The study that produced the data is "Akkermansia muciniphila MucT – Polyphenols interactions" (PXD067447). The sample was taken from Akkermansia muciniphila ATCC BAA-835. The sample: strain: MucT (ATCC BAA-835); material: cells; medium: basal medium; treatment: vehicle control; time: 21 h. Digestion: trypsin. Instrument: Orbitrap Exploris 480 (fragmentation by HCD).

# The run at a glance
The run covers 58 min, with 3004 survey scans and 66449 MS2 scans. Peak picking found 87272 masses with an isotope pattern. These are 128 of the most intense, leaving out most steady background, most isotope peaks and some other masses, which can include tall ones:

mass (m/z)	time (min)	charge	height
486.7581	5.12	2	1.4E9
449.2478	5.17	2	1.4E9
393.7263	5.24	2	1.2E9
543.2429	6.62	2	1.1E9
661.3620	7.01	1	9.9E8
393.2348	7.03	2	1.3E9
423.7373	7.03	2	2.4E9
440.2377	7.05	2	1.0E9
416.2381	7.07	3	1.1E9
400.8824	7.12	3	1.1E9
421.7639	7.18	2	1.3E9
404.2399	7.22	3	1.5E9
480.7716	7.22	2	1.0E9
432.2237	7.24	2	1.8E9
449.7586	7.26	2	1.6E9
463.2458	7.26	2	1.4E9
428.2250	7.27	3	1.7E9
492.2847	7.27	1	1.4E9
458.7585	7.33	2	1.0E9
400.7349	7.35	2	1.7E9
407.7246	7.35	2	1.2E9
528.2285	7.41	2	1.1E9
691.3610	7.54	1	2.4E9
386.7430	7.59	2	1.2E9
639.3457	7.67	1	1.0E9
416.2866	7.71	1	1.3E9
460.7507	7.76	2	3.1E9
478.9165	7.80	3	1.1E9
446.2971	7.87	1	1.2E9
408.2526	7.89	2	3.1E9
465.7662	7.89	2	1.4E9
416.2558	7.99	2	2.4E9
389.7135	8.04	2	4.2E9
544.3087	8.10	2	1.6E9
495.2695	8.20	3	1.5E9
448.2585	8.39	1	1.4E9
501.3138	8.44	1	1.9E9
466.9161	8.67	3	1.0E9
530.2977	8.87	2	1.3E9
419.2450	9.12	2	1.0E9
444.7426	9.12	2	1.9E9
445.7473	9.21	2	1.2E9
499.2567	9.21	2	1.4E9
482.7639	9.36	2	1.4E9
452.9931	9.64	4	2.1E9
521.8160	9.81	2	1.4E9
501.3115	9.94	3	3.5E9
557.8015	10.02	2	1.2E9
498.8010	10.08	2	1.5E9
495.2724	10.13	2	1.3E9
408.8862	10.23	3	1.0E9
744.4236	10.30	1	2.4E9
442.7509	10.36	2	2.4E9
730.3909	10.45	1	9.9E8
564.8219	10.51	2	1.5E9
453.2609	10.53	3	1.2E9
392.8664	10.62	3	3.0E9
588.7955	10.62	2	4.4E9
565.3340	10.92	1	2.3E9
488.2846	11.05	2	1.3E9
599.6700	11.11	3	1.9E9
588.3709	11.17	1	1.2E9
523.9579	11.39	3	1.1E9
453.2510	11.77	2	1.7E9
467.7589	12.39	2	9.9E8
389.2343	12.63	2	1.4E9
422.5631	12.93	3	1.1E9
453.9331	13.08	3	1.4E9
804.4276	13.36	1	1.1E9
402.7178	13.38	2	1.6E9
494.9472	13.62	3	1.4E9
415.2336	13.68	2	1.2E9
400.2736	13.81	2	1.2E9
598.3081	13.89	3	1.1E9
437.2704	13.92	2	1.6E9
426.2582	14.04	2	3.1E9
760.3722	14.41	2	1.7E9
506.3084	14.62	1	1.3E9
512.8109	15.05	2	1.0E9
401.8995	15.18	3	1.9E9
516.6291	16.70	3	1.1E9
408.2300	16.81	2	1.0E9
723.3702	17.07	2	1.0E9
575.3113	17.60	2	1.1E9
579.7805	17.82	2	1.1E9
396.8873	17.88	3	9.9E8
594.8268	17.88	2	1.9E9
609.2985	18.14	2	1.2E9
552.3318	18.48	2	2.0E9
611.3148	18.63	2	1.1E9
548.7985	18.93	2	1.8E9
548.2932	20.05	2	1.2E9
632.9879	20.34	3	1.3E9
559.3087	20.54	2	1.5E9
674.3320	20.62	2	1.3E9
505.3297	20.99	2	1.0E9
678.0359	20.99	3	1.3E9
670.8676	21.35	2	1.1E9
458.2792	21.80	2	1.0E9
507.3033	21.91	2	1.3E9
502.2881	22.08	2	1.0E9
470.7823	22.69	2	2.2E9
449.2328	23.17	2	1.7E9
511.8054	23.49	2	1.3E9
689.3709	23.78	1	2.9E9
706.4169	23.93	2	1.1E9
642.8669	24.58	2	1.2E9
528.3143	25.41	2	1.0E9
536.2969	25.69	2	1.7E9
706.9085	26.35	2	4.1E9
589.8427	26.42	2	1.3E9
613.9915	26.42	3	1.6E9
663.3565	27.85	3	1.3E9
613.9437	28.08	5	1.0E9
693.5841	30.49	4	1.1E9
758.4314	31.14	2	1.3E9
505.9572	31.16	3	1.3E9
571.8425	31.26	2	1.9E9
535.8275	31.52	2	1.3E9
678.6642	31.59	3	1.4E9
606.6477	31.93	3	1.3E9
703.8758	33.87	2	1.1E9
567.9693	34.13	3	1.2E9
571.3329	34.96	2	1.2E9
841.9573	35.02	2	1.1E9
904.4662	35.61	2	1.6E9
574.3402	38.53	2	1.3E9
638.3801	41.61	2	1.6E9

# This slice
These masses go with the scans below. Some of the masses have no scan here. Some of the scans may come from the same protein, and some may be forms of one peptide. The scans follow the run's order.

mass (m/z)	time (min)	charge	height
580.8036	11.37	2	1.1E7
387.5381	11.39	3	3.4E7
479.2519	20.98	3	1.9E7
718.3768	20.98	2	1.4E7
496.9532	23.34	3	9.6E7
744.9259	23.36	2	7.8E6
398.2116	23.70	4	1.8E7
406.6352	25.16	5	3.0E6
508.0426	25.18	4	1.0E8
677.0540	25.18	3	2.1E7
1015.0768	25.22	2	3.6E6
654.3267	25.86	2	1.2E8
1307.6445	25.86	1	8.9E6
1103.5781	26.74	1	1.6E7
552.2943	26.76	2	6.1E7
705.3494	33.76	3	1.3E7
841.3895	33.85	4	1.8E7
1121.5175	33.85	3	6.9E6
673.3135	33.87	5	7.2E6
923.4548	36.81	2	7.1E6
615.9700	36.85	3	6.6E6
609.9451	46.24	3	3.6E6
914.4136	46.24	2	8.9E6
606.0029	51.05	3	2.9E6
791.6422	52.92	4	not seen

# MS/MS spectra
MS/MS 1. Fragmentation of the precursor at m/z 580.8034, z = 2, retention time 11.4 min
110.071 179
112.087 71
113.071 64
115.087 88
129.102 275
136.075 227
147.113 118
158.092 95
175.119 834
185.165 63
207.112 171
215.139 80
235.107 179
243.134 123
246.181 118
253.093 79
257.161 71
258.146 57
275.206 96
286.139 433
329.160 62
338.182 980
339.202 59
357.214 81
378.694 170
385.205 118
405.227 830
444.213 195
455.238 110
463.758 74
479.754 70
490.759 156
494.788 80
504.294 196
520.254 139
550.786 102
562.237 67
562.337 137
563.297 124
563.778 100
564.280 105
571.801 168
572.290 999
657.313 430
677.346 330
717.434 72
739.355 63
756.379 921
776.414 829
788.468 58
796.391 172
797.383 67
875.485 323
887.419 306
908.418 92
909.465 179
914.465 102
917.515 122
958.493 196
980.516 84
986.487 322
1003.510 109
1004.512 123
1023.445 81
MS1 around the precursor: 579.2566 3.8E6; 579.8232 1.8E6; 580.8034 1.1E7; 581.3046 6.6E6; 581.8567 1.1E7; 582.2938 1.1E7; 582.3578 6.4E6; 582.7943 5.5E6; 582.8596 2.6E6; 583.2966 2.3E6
Labelled peaks:
- 572.290: precursor-NH3++
- 756.379: b(6)+
- 175.119: y(1)+
- 405.227: y(3)+
- 657.313: y(5)+
- 986.487: b(8)+
- 887.419: b(7)+
- 136.075: immonium Y
- 504.294: b(4)+
- 958.493: a(8)+
- 444.213: b(7)++
- 909.465: y(7)-NH3+
- 235.107: b(2)+
- 110.071: immonium H
- 796.391: y(6)-NH3+
- 207.112: a(2)+
- 378.694: b(6)++
- 571.801: precursor-H2O++
- 490.759: y(8)-NH3++
- 520.254: y(4)+
- 455.238: y(7)-NH3++
- 158.092: y(1)-NH3+
- 980.516: y(8)-NH3+
- 253.093: int(HD)
- 463.758: y(7)++
- 257.161: y(2)-NH3+
- 112.087: immonium R-NH3
- 739.355: b(6)-NH3+
- 329.160: y(5)++
Peptide call: YAIRHDMVR
Match probability: 99%
Other candidates: none
From: N-acylglucosamine 2-epimerase (Amuc_1947, B2UNP4)
Probable second peptide in the scan: GDLVVDSAEKK (2+, m/z 580.81): y(1)+ 147.113, y(2)+ 275.206, b(3)+ 286.139, b(4)+ 385.205, y(6)+ 677.346, y(7)+ 776.414, y(8)+ 875.485

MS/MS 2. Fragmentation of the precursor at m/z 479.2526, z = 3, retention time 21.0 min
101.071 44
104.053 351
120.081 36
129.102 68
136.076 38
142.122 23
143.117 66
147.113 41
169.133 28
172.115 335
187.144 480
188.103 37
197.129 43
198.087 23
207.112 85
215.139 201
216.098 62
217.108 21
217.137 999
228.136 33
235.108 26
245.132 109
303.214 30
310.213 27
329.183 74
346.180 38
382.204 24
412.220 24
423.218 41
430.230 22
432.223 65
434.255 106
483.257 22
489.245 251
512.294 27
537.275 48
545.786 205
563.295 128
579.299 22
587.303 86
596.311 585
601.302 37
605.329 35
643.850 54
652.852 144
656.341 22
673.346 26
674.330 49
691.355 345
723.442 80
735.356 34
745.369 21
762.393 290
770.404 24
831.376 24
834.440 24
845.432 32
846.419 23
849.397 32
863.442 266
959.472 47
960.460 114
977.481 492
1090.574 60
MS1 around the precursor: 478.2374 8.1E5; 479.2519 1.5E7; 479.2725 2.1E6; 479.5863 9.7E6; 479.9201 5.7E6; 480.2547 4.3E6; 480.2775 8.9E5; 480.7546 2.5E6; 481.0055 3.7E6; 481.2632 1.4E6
Labelled peaks:
- 217.137: a(2)+
- 596.311: y(10)++
- 977.481: y(8)+
- 187.144: int(IT-CO)
- 104.053: immonium M
- 691.355: y(5)+
- 762.393: y(6)+
- 863.442: y(7)+
- 489.245: y(8)++
- 545.786: y(9)++
- 215.139: int(IT)
- 652.852: y(11)++
- 563.295: y(4)+
- 960.460: y(8)-NH3+
- 245.132: b(2)+
- 434.255: y(3)+
- 587.303: y(10)-H2O++
- 329.183: int(TLN)
- 129.102: y(1)-H2O+
- 432.223: y(7)++
- 216.098: int(NT)
- 1090.574: y(9)+
- 643.850: y(11)-H2O++
- 674.330: y(5)-NH3+
- 537.275: y(9)-NH3++
- 959.472: y(8)-H2O+
- 101.071: immonium Q
- 197.129: int(IT-H2O)
- 147.113: y(1)+
- 423.218: y(7)-H2O++
- 346.180: b(3)+
- 188.103: int(NT-CO)
- 228.136: int(LN)
- 845.432: y(7)-H2O+
- 303.214: y(2)+
- 673.346: y(5)-H2O+
- 198.087: int(NT-H2O)
- 846.419: y(7)-NH3+
- 430.230: int(TLNT)
- 656.341: b(6)-H2O+
- 745.369: y(6)-NH3+
Peptide call: MITLNTAQEMRK
Match probability: 99%
Other candidates: none
From: N-acylglucosamine 2-epimerase (Amuc_1947, B2UNP4)

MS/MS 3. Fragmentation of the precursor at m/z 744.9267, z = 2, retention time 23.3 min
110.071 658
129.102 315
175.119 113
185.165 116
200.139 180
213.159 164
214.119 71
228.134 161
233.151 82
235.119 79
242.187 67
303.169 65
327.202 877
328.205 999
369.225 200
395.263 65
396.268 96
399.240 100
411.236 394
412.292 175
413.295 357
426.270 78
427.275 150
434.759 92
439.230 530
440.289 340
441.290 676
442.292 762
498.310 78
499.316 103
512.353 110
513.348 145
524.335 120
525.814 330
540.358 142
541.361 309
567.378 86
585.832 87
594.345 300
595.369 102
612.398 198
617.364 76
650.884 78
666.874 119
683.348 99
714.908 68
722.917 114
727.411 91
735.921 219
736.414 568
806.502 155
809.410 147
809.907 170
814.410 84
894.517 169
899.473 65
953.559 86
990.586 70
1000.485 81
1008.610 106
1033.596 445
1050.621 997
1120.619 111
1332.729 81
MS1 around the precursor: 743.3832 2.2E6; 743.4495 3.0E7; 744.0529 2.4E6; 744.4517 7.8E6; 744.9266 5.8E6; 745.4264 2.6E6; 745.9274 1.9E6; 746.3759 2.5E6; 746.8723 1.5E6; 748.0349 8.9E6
Labelled peaks:
- 1050.621: y(9)+
- 110.071: immonium H
- 736.414: precursor-NH3++
- 439.230: b(4)+
- 1033.596: y(9)-NH3+
- 411.236: a(4)+
- 525.814: y(9)++
- 594.345: y(10)++
- 735.921: precursor-H2O++
- 369.225: y(3)+
- 806.502: y(7)+
- 175.119: y(1)+
- 1120.619: b(10)+
- 683.348: b(6)+
- 585.832: y(10)-NH3++
- 953.559: y(8)+
- 650.884: y(11)++
Peptide call: STLHPFPALRPPR
Match probability: 99%
Other candidates: none
From: DUF1015 domain-containing protein (Amuc_0704, B2UQ06)

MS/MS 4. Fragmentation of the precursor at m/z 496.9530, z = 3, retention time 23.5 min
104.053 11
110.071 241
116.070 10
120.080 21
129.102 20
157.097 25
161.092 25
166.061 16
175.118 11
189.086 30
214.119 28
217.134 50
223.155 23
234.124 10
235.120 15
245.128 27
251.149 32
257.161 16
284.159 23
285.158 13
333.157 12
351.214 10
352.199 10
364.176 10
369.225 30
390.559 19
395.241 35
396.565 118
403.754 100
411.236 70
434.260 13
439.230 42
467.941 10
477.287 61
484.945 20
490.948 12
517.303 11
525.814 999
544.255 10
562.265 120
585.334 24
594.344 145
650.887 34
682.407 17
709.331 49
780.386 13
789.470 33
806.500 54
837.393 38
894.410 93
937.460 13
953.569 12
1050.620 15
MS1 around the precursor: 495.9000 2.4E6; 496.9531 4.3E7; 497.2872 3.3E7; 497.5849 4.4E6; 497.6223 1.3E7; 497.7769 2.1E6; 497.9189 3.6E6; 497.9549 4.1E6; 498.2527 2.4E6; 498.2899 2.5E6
Same neutral mass as scan 3, in a different charge state and at about the same time. Shared peaks include scan 3's y(1)+, y(3)+, y(7)+, y(8)+, y(9)+, y(9)++, y(10)++ and y(11)++.
Labelled peaks:
- 525.814: y(9)++
- 110.071: immonium H
- 594.344: y(10)++
- 396.565: y(10)+++
- 403.754: y(7)++
- 411.236: a(4)+
- 477.287: y(8)++
- 806.500: y(7)+
- 217.134: int(PF-CO)
- 439.230: b(4)+
- 395.241: y(7)-NH3++
- 650.887: y(11)++
- 789.470: y(7)-NH3+
- 251.149: int(LH)
- 189.086: b(2)+
- 369.225: y(3)+
- 245.128: int(PF)
- 161.092: a(2)+
- 223.155: int(LH-CO)
- 284.159: b(3)-H2O+
- 120.080: immonium F
- 682.407: int(PFPALR)
- 1050.620: y(9)+
- 235.120: int(HP)
- 434.260: y(11)+++
- 953.569: y(8)+
- 490.948: precursor-H2O+++
- 175.118: y(1)+
- 517.303: y(9)-NH3++
- 351.214: y(3)-H2O+
- 467.941: y(12)+++
- 352.199: y(3)-NH3+
Peptide call: STLHPFPALRPPR
Match probability: 99%
Other candidates: none
From: DUF1015 domain-containing protein (Amuc_0704, B2UQ06)

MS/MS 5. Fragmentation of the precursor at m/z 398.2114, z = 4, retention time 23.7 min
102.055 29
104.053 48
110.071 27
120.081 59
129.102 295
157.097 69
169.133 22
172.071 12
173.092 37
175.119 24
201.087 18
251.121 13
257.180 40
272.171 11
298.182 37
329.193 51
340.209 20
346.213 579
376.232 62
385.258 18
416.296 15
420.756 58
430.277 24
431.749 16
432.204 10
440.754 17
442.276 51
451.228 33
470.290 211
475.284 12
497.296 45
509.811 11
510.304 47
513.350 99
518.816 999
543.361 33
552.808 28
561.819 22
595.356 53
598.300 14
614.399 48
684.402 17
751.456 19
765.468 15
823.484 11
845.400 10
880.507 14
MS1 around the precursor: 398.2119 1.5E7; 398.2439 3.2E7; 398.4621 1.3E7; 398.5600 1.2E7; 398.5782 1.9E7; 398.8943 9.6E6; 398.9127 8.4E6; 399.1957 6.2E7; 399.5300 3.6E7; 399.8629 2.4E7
Labelled peaks:
- 129.102: y(1)-H2O+
- 513.350: y(4)+
- 120.081: immonium F
- 104.053: immonium M
- 614.399: y(5)+
- 257.180: y(4)++
- 110.071: immonium H
- 416.296: y(3)+
- 251.121: a(2)+
Peptide call: MFFHVAADGTPIRK
Match probability: 60%
Other candidates: none
From: N-acylglucosamine 2-epimerase (Amuc_1947, B2UNP4), if the peptide is right

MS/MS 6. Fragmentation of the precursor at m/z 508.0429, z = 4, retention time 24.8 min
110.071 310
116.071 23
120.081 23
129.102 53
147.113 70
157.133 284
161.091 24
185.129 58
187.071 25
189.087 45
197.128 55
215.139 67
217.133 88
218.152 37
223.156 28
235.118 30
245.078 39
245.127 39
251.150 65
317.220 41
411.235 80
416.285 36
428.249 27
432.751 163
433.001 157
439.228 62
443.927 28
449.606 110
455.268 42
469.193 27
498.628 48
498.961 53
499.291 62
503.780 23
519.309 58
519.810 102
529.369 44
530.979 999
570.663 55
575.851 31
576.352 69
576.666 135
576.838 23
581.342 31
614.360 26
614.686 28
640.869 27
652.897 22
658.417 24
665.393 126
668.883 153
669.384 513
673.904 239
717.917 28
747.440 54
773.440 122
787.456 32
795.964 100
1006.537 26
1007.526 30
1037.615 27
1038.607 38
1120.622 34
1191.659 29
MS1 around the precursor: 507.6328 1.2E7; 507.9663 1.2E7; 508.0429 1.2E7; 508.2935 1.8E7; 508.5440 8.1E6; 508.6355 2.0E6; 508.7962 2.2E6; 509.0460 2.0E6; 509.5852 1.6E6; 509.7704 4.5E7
Relative to scan 3, the neutral mass is about 540.30 Da heavier. Recurring here: that scan's b(4)+ and b(10)+. Shifted by that mass, divided by the ion's charge: scan 3's y(9)++ to 795.964 (y(14)++ here).
Labelled peaks:
- 530.979: y(14)+++
- 110.071: immonium H
- 157.133: int(AL-CO)
- 673.904: y(12)++
- 432.751: y(15)++++
- 433.001: y(15)++++ 13C
- 576.666: y(15)+++
- 665.393: y(12)-NH3++
- 449.606: y(12)+++
- 795.964: y(14)++
- 217.133: int(PF-CO)
- 411.235: a(4)+
- 215.139: int(TL)
- 251.150: int(LH)
- 499.291: y(13)+++ 13C2
- 439.228: b(4)+
- 185.129: int(AL)
- 197.128: int(TL-H2O)
- 747.440: y(13)++
- 498.961: y(13)+++ 13C
- 498.628: y(13)+++
- 189.087: b(2)+
- 455.268: y(8)++
- 245.127: int(PF)
- 1120.622: b(10)+
- 787.456: y(14)-NH3++
- 581.342: y(10)-NH3++
- 235.118: int(HP)
- 223.156: int(LH-CO)
- 614.360: y(16)+++
- 161.091: a(2)+
- 120.081: immonium F
Peptide call: STLHPFPALRPPRELAAR
Match probability: 90%
Other candidates: none
From: DUF1015 domain-containing protein (Amuc_0704, B2UQ06)

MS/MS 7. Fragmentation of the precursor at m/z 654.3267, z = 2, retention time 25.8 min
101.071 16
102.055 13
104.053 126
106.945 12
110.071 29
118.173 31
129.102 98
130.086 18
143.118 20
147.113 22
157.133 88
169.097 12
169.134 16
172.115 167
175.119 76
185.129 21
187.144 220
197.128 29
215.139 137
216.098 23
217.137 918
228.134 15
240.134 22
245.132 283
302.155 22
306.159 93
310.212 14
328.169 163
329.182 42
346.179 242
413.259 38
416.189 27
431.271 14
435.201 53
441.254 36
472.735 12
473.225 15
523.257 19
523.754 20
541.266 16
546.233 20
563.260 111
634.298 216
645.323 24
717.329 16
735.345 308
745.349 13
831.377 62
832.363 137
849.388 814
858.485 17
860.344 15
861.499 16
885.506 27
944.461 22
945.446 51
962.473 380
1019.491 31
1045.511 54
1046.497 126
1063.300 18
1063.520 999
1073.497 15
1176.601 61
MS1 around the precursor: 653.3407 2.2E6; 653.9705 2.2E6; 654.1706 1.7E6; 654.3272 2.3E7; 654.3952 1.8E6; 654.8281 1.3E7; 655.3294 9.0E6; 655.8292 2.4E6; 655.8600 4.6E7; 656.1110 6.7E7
Relative to scan 2, the neutral mass is about 128.10 Da lighter. The peaks in common include scan 2's b(2)+ and b(3)+. Shifted by that mass: that scan's y(2)+ to 175.119 (y(1)+ here), y(3)+ to 306.159 (y(2)+ here), y(4)+ to 435.201 (y(3)+ here), y(5)+ to 563.260 (y(4)+ here), y(6)+ to 634.298 (y(5)+ here).
Labelled peaks:
- 1063.520: y(9)+
- 217.137: a(2)+
- 849.388: y(7)+
- 962.473: y(8)+
- 735.345: y(6)+
- 245.132: b(2)+
- 346.179: b(3)+
- 187.144: int(IT-CO)
- 634.298: y(5)+
- 328.169: b(3)-H2O+
- 215.139: int(IT)
- 832.363: y(7)-NH3+
- 104.053: immonium M
- 1046.497: y(9)-NH3+
- 563.260: y(4)+
- 306.159: y(2)+
- 175.119: y(1)+
- 831.377: y(7)-H2O+
- 1176.601: y(10)+
- 1045.511: y(9)-H2O+
- 435.201: y(3)+
- 945.446: y(8)-NH3+
- 329.182: int(TLN)
- 441.254: b(4)-H2O+
- 197.128: int(IT-H2O)
- 416.189: y(7)-H2O++
- 645.323: precursor-H2O++
- 216.098: int(NT)
- 944.461: y(8)-H2O+
- 523.754: y(9)-NH3++
- 546.233: y(4)-NH3+
- 523.257: y(9)-H2O++
- 717.329: y(6)-H2O+
- 101.071: immonium Q
- 473.225: y(8)-NH3++
- 228.134: int(LN)
- 102.055: immonium E
- 472.735: y(8)-H2O++
Peptide call: MITLNTAQEMR
Match probability: 99%
Other candidates: none
From: N-acylglucosamine 2-epimerase (Amuc_1947, B2UNP4)

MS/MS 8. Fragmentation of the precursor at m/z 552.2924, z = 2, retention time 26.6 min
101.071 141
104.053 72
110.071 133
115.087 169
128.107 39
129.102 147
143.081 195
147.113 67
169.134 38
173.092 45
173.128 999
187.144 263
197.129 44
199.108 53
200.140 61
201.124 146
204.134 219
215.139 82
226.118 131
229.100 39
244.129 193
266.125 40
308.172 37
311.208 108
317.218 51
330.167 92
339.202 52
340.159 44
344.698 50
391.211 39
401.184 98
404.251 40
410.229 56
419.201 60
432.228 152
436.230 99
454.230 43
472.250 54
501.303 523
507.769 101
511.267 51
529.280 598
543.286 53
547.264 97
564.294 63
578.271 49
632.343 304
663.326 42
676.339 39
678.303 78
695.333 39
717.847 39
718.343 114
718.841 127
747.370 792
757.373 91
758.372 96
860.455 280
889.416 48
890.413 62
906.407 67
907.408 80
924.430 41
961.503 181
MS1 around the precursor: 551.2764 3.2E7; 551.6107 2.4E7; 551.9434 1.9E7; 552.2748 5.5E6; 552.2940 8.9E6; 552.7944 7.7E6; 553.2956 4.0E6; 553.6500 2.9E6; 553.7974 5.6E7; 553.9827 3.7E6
Labelled peaks:
- 173.128: int(SL-CO)
- 747.370: y(7)+
- 501.303: y(5)+
- 632.343: y(6)+
- 860.455: y(8)+
- 187.144: int(TL-CO)
- 204.134: y(2)+
- 143.081: b(2)+
- 244.129: b(3)+
- 961.503: y(9)+
- 115.087: a(2)+
- 129.102: y(1)-H2O+
- 201.124: int(SL)
- 226.118: b(3)-H2O+
- 507.769: y(10)-H2O++
- 330.167: int(TLD)
- 215.139: int(TL)
- 104.053: immonium M
- 147.113: y(1)+
- 472.250: y(9)-H2O++
- 543.286: precursor-H2O++
- 339.202: b(4)-H2O+
- 317.218: y(3)+
- 173.092: int(AT)
- 197.129: int(TL-H2O)
- 454.230: b(5)-H2O+
- 404.251: y(4)+
- 229.100: int(MP)
Peptide call: AATLDMPSLGK
Match probability: 99%
Other candidates: none
From: N-acylglucosamine 2-epimerase (Amuc_1947, B2UNP4)

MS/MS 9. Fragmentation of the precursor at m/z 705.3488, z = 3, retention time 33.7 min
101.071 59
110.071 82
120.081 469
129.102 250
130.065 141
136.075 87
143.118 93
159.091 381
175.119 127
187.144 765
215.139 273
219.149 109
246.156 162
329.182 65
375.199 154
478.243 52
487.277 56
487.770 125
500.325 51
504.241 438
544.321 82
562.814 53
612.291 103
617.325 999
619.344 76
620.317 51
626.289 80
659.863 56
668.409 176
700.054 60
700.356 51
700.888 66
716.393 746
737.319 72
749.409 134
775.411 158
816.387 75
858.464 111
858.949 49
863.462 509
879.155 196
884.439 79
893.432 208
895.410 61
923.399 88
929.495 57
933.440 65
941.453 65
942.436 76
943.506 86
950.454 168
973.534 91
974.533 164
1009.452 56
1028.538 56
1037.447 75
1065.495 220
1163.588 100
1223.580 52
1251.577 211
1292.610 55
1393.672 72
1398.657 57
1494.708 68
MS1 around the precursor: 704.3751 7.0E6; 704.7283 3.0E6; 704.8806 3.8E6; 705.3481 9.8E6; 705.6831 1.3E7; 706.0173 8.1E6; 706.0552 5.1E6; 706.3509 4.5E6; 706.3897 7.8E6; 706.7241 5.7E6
Labelled peaks:
- 617.325: y(5)+
- 187.144: a(2)+
- 716.393: y(6)+
- 863.462: y(7)+
- 120.081: immonium F
- 504.241: y(4)+
- 159.091: immonium W
- 215.139: b(2)+
- 1065.495: b(11)+
- 1251.577: b(12)+
- 893.432: y(16)++
- 950.454: y(17)++
- 246.156: y(2)+
- 375.199: y(3)+
- 175.119: y(1)+
- 1163.588: y(10)+
- 110.071: immonium H
- 626.289: b(12)++
- 816.387: y(14)++
- 1393.672: y(12)+
- 1494.708: y(13)+
- 933.440: b(9)-H2O+
- 329.182: b(3)+
- 941.453: y(17)-H2O++
- 1398.657: b(13)+
- 1223.580: a(12)+
- 620.317: b(6)+
Peptide call: TLNPGHTTEGGWFVLEEAR
Match probability: 99%
Other candidates: none
From: N-acylglucosamine 2-epimerase (Amuc_1947, B2UNP4)

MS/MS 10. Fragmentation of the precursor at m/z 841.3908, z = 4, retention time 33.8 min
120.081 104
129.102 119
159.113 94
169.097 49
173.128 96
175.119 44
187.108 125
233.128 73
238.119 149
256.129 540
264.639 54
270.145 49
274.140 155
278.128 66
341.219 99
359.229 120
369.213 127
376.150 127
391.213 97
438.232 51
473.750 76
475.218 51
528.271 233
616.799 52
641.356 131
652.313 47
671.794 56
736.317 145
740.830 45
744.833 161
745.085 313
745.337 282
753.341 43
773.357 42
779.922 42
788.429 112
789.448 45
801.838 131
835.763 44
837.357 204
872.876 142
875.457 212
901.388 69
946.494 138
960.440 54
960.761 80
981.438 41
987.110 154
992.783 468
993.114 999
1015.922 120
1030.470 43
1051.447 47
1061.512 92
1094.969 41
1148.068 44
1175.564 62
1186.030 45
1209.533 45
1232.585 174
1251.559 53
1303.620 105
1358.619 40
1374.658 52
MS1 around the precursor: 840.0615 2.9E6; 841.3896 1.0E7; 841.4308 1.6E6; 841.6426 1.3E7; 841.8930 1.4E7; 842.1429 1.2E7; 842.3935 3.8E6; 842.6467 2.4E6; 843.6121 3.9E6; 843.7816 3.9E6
Labelled peaks:
- 993.114: y(26)+++ 13C
- 256.129: b(3)-H2O+
- 992.783: y(26)+++
- 745.337: y(14)-NH3++ 13C
- 528.271: y(4)+
- 875.457: y(7)+
- 1232.585: y(11)+
- 744.833: y(14)-NH3++
- 274.140: b(3)+
- 946.494: y(8)+
- 641.356: y(5)+
- 369.213: b(4)-H2O+
- 376.150: int(PYD)
- 187.108: b(2)+
- 788.429: y(6)+
- 1303.620: y(12)+
- 120.081: immonium F
- 391.213: y(3)+
- 159.113: a(2)+
- 1061.512: y(9)+
- 473.750: y(8)++
- 278.128: y(2)+
- 1175.564: y(10)+
- 264.639: y(4)++
- 1251.559: y(22)++
- 616.799: y(11)++
- 1374.658: y(13)+
- 438.232: y(7)++
- 475.218: int(PYDV)
- 169.097: b(2)-H2O+
- 652.313: y(12)++
- 1186.030: y(21)++
- 175.119: y(1)+
- 1030.470: b(18)++
- 1358.619: y(24)++
Peptide call: VSSLPYDVMNHREAEEMAAGNDASFLHICR
Match probability: 99%
Other candidates: none
From: DUF1015 domain-containing protein (Amuc_0704, B2UQ06)

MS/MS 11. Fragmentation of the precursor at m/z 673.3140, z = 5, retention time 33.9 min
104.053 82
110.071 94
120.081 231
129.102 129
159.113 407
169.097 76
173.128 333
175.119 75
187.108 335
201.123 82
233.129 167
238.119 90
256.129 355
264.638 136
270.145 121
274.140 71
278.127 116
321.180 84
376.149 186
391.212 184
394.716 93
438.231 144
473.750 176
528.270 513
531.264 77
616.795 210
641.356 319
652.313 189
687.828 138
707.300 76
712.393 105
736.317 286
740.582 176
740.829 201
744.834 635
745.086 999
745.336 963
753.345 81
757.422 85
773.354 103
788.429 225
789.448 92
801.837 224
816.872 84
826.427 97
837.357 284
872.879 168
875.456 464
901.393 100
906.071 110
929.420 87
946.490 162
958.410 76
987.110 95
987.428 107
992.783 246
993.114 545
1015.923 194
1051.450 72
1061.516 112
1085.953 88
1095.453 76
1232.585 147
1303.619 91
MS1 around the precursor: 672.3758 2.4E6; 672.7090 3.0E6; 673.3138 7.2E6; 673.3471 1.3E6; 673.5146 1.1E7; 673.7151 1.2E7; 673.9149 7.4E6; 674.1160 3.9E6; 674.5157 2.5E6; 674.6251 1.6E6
The same neutral mass as scan 10, in a different charge state and at about the same time. Shared peaks include that scan's y(8)+, y(8)++, y(9)+, y(11)+, y(11)++, y(12)+, y(12)++ and y(26)+++.
Labelled peaks:
- 745.336: y(14)-NH3++ 13C
- 744.834: y(14)-NH3++
- 993.114: y(26)+++ 13C
- 528.270: y(4)+
- 875.456: y(7)+
- 159.113: a(2)+
- 256.129: b(3)-H2O+
- 187.108: b(2)+
- 173.128: int(SL-CO)
- 641.356: y(5)+
- 992.783: y(26)+++
- 120.081: immonium F
- 788.429: y(6)+
- 616.795: y(11)++
- 652.313: y(12)++
- 376.149: int(PYD)
- 391.212: y(3)+
- 473.750: y(8)++
- 946.490: y(8)+
- 1232.585: y(11)+
- 438.231: y(7)++
- 687.828: y(13)++
- 264.638: y(4)++
- 278.127: y(2)+
- 1061.516: y(9)+
- 906.071: y(24)+++
- 110.071: immonium H
- 394.716: y(6)++
- 1303.619: y(12)+
- 929.420: b(16)++
- 321.180: y(5)++
- 104.053: immonium M
- 201.123: int(SL)
- 753.345: y(14)++
- 531.264: y(9)++
- 169.097: b(2)-H2O+
- 175.119: y(1)+
- 274.140: b(3)+
Peptide call: VSSLPYDVMNHREAEEMAAGNDASFLHICR
Match probability: 99%
Other candidates: none
From: DUF1015 domain-containing protein (Amuc_0704, B2UQ06)

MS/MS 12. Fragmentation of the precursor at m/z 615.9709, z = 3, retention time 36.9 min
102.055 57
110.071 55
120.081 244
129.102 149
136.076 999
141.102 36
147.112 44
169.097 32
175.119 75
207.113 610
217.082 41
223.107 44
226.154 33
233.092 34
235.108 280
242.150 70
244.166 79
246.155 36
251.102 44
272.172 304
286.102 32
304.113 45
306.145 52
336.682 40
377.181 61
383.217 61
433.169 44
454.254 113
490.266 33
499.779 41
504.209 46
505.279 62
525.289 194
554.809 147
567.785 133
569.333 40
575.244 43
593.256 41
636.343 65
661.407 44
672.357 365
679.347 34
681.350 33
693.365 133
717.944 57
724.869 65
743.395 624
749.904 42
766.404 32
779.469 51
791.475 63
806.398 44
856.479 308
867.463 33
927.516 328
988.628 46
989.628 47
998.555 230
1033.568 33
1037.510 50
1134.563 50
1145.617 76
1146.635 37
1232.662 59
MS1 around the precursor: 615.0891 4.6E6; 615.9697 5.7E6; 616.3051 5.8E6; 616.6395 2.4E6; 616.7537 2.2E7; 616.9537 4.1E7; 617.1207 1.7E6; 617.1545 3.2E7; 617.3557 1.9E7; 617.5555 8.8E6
Labelled peaks:
- 136.076: immonium Y
- 743.395: y(7)+
- 207.113: a(2)+
- 672.357: y(6)+
- 927.516: y(9)+
- 856.479: y(8)+
- 235.108: b(2)+
- 120.081: immonium F
- 998.555: y(10)+
- 525.289: y(5)+
- 454.254: y(4)+
- 1145.617: y(11)+
- 175.119: y(1)+
- 724.869: y(14)++
- 377.181: int(SFAA)
- 383.217: y(3)+
- 1232.662: y(12)+
- 102.055: immonium E
- 110.071: immonium H
- 306.145: int(SFA)
- 304.113: int(SES)
- 806.398: y(15)++
- 223.107: int(YS-CO)
- 251.102: int(YS)
- 217.082: int(SE)
- 499.779: y(10)++
- 336.682: y(6)++
- 246.155: y(2)+
- 233.092: int(YS-H2O)
- 681.350: y(13)++
- 286.102: int(SES-H2O)
Peptide call: YAYSESFAAIAFAAHAR
Match probability: 99%
Other candidates: none
From: N-acylglucosamine 2-epimerase (Amuc_1947, B2UNP4)

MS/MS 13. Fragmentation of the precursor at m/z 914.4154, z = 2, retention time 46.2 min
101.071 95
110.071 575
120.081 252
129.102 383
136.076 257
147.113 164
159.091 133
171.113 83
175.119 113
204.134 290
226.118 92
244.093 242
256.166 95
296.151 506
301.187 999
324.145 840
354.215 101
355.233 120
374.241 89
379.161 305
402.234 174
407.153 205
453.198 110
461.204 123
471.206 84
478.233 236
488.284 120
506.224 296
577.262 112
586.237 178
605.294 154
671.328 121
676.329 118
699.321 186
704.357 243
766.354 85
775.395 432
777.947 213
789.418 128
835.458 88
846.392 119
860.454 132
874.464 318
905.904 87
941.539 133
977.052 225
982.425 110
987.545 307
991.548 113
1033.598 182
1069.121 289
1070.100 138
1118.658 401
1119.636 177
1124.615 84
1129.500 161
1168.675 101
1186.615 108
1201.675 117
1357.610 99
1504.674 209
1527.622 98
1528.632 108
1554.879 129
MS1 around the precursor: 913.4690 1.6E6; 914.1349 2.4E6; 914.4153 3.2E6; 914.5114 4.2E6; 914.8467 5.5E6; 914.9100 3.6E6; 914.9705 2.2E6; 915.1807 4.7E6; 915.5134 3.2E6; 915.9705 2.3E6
Labelled peaks:
- 301.187: y(3)+
- 324.145: b(2)+
- 110.071: immonium H
- 296.151: a(2)+
- 129.102: y(1)-H2O+
- 204.134: y(2)+
- 120.081: immonium F
- 1504.674: y(13)+
- 699.321: b(5)+
- 586.237: b(4)+
- 402.234: y(4)+
- 147.113: y(1)+
- 1129.500: y(10)+
- 159.091: immonium W
- 671.328: a(5)+
- 846.392: b(6)+
- 453.198: b(3)-H2O+
- 982.425: y(9)+
- 1528.632: b(12)+ 13C
- 1357.610: y(12)+
- 1527.622: b(12)+
- 905.904: precursor-NH3++
- 766.354: y(7)+
Peptide call: HWFDIFTDNCFTPGK
Match probability: 99%
Other candidates: none
From: N-acylglucosamine 2-epimerase (Amuc_1947, B2UNP4)
Probable second peptide in the scan: AGDYVVALAIVDPQKTLLVASENGLGK (3+, m/z 914.51): b(3)+ 244.093, y(4)+ 374.241, b(4)+ 407.153, y(5)+ 488.284, b(5)+ 506.224, b(6)+ 605.294, b(7)+ 676.329, y(7)+ 704.357, y(8)+ 775.395, b(8)+ 789.418, b(9)+ 860.454, y(9)+ 874.464, y(10)+ 987.545, y(12)+ 1201.675, y(15)+ 1554.879

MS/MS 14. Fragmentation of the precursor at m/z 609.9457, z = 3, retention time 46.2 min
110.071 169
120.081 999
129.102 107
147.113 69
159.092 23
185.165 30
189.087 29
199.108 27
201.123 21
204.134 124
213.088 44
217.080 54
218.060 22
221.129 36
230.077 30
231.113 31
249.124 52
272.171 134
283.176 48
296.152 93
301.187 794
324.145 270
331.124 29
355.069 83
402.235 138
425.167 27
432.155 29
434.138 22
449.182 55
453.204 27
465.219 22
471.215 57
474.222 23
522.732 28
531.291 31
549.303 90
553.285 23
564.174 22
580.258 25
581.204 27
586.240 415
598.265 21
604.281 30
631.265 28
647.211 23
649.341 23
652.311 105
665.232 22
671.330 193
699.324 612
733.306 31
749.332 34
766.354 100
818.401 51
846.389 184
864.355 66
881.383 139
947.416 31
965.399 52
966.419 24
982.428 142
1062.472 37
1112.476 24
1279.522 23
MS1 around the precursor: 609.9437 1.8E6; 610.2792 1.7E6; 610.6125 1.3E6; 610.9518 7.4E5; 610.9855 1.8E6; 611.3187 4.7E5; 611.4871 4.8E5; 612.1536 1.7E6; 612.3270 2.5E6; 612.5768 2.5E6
The same neutral mass as scan 13, at another charge and at about the same time. Recurring here: that scan's b(5)+, b(6)+, y(1)+, y(2)+, y(3)+, y(4)+, y(7)+ and y(9)+.
Labelled peaks:
- 120.081: immonium F
- 301.187: y(3)+
- 699.324: b(5)+
- 586.240: b(4)+
- 324.145: b(2)+
- 671.330: a(5)+
- 846.389: b(6)+
- 110.071: immonium H
- 982.428: y(9)+
- 881.383: y(8)+
- 402.235: y(4)+
- 204.134: y(2)+
- 129.102: y(1)-H2O+
- 652.311: y(6)+
- 766.354: y(7)+
- 296.152: a(2)+
- 549.303: y(5)+
- 147.113: y(1)+
- 864.355: y(8)-NH3+
- 471.215: b(3)+
- 449.182: int(WFD)
- 217.080: int(TD)
- 249.124: int(FT)
- 965.399: y(9)-NH3+
- 818.401: a(6)+
- 283.176: y(3)-H2O+
- 1062.472: b(8)+
- 221.129: int(FT-CO)
- 749.332: y(7)-NH3+
- 231.113: int(FT-H2O)
- 531.291: y(5)-H2O+
- 230.077: int(DN)
- 189.087: int(TD-CO)
- 331.124: int(TDN)
- 522.732: b(8)-H2O++
- 453.204: b(3)-H2O+
- 199.108: int(TP)
- 1112.476: y(10)-NH3+
- 159.092: immonium W
- 1279.522: b(10)+
- 474.222: b(7)++
- 465.219: b(7)-H2O++
- 218.060: int(NC)
Peptide call: HWFDIFTDNCFTPGK
Match probability: 99%
Other candidates: none
From: N-acylglucosamine 2-epimerase (Amuc_1947, B2UNP4)

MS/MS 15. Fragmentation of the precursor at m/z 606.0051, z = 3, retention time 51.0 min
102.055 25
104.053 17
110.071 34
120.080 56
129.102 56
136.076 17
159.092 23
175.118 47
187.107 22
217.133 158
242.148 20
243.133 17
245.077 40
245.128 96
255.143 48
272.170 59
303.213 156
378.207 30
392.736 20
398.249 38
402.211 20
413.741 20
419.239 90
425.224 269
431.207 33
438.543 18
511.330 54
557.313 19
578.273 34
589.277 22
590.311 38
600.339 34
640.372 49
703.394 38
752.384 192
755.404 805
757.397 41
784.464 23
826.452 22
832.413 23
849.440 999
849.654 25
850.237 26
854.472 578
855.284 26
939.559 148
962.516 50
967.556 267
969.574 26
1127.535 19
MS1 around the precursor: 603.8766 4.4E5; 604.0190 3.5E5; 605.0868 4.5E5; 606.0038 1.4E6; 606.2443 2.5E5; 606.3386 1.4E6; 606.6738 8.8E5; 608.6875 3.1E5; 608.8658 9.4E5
Labelled peaks:
- 849.440: y(6)+
- 755.404: b(6)+
- 854.472: b(7)+
- 425.224: y(6)++
- 967.556: b(8)+
- 752.384: y(5)+
- 217.133: int(PF-CO)
- 939.559: a(8)+
- 245.128: int(PF)
- 419.239: y(3)+
- 272.170: y(2)+
- 120.080: immonium F
- 511.330: b(4)+
- 962.516: y(7)+
- 640.372: b(5)+
- 255.143: y(2)-NH3+
- 175.118: y(1)+
- 245.077: int(ED)
- 398.249: b(3)+
- 578.273: int(PFWF)
- 431.207: int(PFW)
- 378.207: b(6)++
- 102.055: immonium E
- 832.413: y(6)-NH3+
- 159.092: immonium W
- 402.211: y(3)-NH3+
- 242.148: int(QL)
- 243.133: int(LE)
Peptide call: RQLLEDVLPFWFPR
Match probability: 99%
Other candidates: none
From: N-acylglucosamine 2-epimerase (Amuc_1947, B2UNP4)

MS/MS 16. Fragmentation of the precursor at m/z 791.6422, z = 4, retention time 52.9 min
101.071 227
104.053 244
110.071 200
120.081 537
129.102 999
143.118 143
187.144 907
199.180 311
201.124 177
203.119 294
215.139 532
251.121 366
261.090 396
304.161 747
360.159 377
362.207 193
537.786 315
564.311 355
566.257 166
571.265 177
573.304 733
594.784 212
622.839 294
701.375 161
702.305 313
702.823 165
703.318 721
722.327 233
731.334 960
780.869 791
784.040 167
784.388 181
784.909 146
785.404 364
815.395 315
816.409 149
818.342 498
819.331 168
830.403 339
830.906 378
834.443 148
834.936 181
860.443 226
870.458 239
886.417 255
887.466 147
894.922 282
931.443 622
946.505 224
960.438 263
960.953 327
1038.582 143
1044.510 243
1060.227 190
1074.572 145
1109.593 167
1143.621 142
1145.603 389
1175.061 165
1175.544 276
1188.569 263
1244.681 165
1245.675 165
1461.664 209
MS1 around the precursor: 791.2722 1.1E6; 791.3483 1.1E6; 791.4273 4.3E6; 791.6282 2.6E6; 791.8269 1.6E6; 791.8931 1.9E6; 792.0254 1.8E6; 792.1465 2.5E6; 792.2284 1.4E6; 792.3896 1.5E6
Labelled peaks:
- 731.334: y(13)++
- 187.144: a(2)+
- 780.869: y(14)++
- 304.161: y(2)+
- 573.304: b(10)++
- 703.318: y(5)+
- 120.081: immonium F
- 215.139: b(2)+
- 818.342: y(6)+
- 261.090: int(ME)
- 1145.603: b(10)+
- 830.906: y(15)++ 13C
- 360.159: int(VME)
- 830.403: y(15)++
- 537.786: b(9)++
- 622.839: b(11)++
- 894.922: y(16)++
- 960.438: y(17)++
- 1188.569: y(10)+
- 886.417: y(16)-NH3++
- 104.053: immonium M
- 1044.510: y(8)+
- 722.327: y(13)-H2O++
- 101.071: immonium Q
- 946.505: b(8)+
- 594.784: y(10)++
- 1461.664: y(13)+
- 110.071: immonium H
- 362.207: b(3)+
- 201.124: int(SI)
- 566.257: y(4)+
- 1245.675: b(11)+ 13C
- 1244.681: b(11)+
- 702.823: y(12)++
- 701.375: b(6)-NH3+
- 1074.572: b(9)+
Peptide call: TLFMKPDIQAVMEVVGTDGSIIDHFDER
Match probability: 99%
Other candidates: none
From: N-acylglucosamine 2-epimerase (Amuc_1947, B2UNP4)

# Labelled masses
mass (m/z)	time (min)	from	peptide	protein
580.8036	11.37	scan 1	YAIRHDMVR	N-acylglucosamine 2-epimerase (B2UNP4)
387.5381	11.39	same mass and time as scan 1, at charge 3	YAIRHDMVR	N-acylglucosamine 2-epimerase (B2UNP4)
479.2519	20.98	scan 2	MITLNTAQEMRK	N-acylglucosamine 2-epimerase (B2UNP4)
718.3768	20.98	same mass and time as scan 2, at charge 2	MITLNTAQEMRK	N-acylglucosamine 2-epimerase (B2UNP4)
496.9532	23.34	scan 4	STLHPFPALRPPR	DUF1015 domain-containing protein (B2UQ06)
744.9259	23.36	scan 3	STLHPFPALRPPR	DUF1015 domain-containing protein (B2UQ06)
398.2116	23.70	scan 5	MFFHVAADGTPIRK (uncertain)	N-acylglucosamine 2-epimerase (B2UNP4), if the peptide is right
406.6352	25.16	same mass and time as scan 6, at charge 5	STLHPFPALRPPRELAAR	DUF1015 domain-containing protein (B2UQ06)
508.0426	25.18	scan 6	STLHPFPALRPPRELAAR	DUF1015 domain-containing protein (B2UQ06)
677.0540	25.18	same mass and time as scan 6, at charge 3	STLHPFPALRPPRELAAR	DUF1015 domain-containing protein (B2UQ06)
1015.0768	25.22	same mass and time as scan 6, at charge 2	STLHPFPALRPPRELAAR	DUF1015 domain-containing protein (B2UQ06)
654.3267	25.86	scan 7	MITLNTAQEMR	N-acylglucosamine 2-epimerase (B2UNP4)
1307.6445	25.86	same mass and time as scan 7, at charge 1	MITLNTAQEMR	N-acylglucosamine 2-epimerase (B2UNP4)
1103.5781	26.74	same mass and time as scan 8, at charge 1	AATLDMPSLGK	N-acylglucosamine 2-epimerase (B2UNP4)
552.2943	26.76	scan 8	AATLDMPSLGK	N-acylglucosamine 2-epimerase (B2UNP4)
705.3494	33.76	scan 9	TLNPGHTTEGGWFVLEEAR	N-acylglucosamine 2-epimerase (B2UNP4)
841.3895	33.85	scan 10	VSSLPYDVMNHREAEEMAAGNDASFLHICR	DUF1015 domain-containing protein (B2UQ06)
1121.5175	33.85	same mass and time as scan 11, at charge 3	VSSLPYDVMNHREAEEMAAGNDASFLHICR	DUF1015 domain-containing protein (B2UQ06)
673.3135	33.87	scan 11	VSSLPYDVMNHREAEEMAAGNDASFLHICR	DUF1015 domain-containing protein (B2UQ06)
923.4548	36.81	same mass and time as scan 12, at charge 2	YAYSESFAAIAFAAHAR	N-acylglucosamine 2-epimerase (B2UNP4)
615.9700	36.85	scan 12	YAYSESFAAIAFAAHAR	N-acylglucosamine 2-epimerase (B2UNP4)
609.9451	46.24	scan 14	HWFDIFTDNCFTPGK	N-acylglucosamine 2-epimerase (B2UNP4)
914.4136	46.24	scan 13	HWFDIFTDNCFTPGK	N-acylglucosamine 2-epimerase (B2UNP4)
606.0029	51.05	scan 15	RQLLEDVLPFWFPR	N-acylglucosamine 2-epimerase (B2UNP4)
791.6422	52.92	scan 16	TLFMKPDIQAVMEVVGTDGSIIDHFDER	N-acylglucosamine 2-epimerase (B2UNP4)

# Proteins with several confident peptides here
- Scans 1, 2, 7, 8, 9, 12, 13, 14, 15 and 16: 9 peptides of N-acylglucosamine 2-epimerase (Amuc_1947, B2UNP4). These scans cover residues 2-12, 16-29, 117-133, 146-160, 178-189, 211-257 and 331-339 of its 393 residues. Scan 5 may belong here too.
- Scans 3, 4, 6, 10 and 11: 3 peptides of DUF1015 domain-containing protein (Amuc_0704, B2UQ06). These scans cover residues 2-49 of its 417 residues.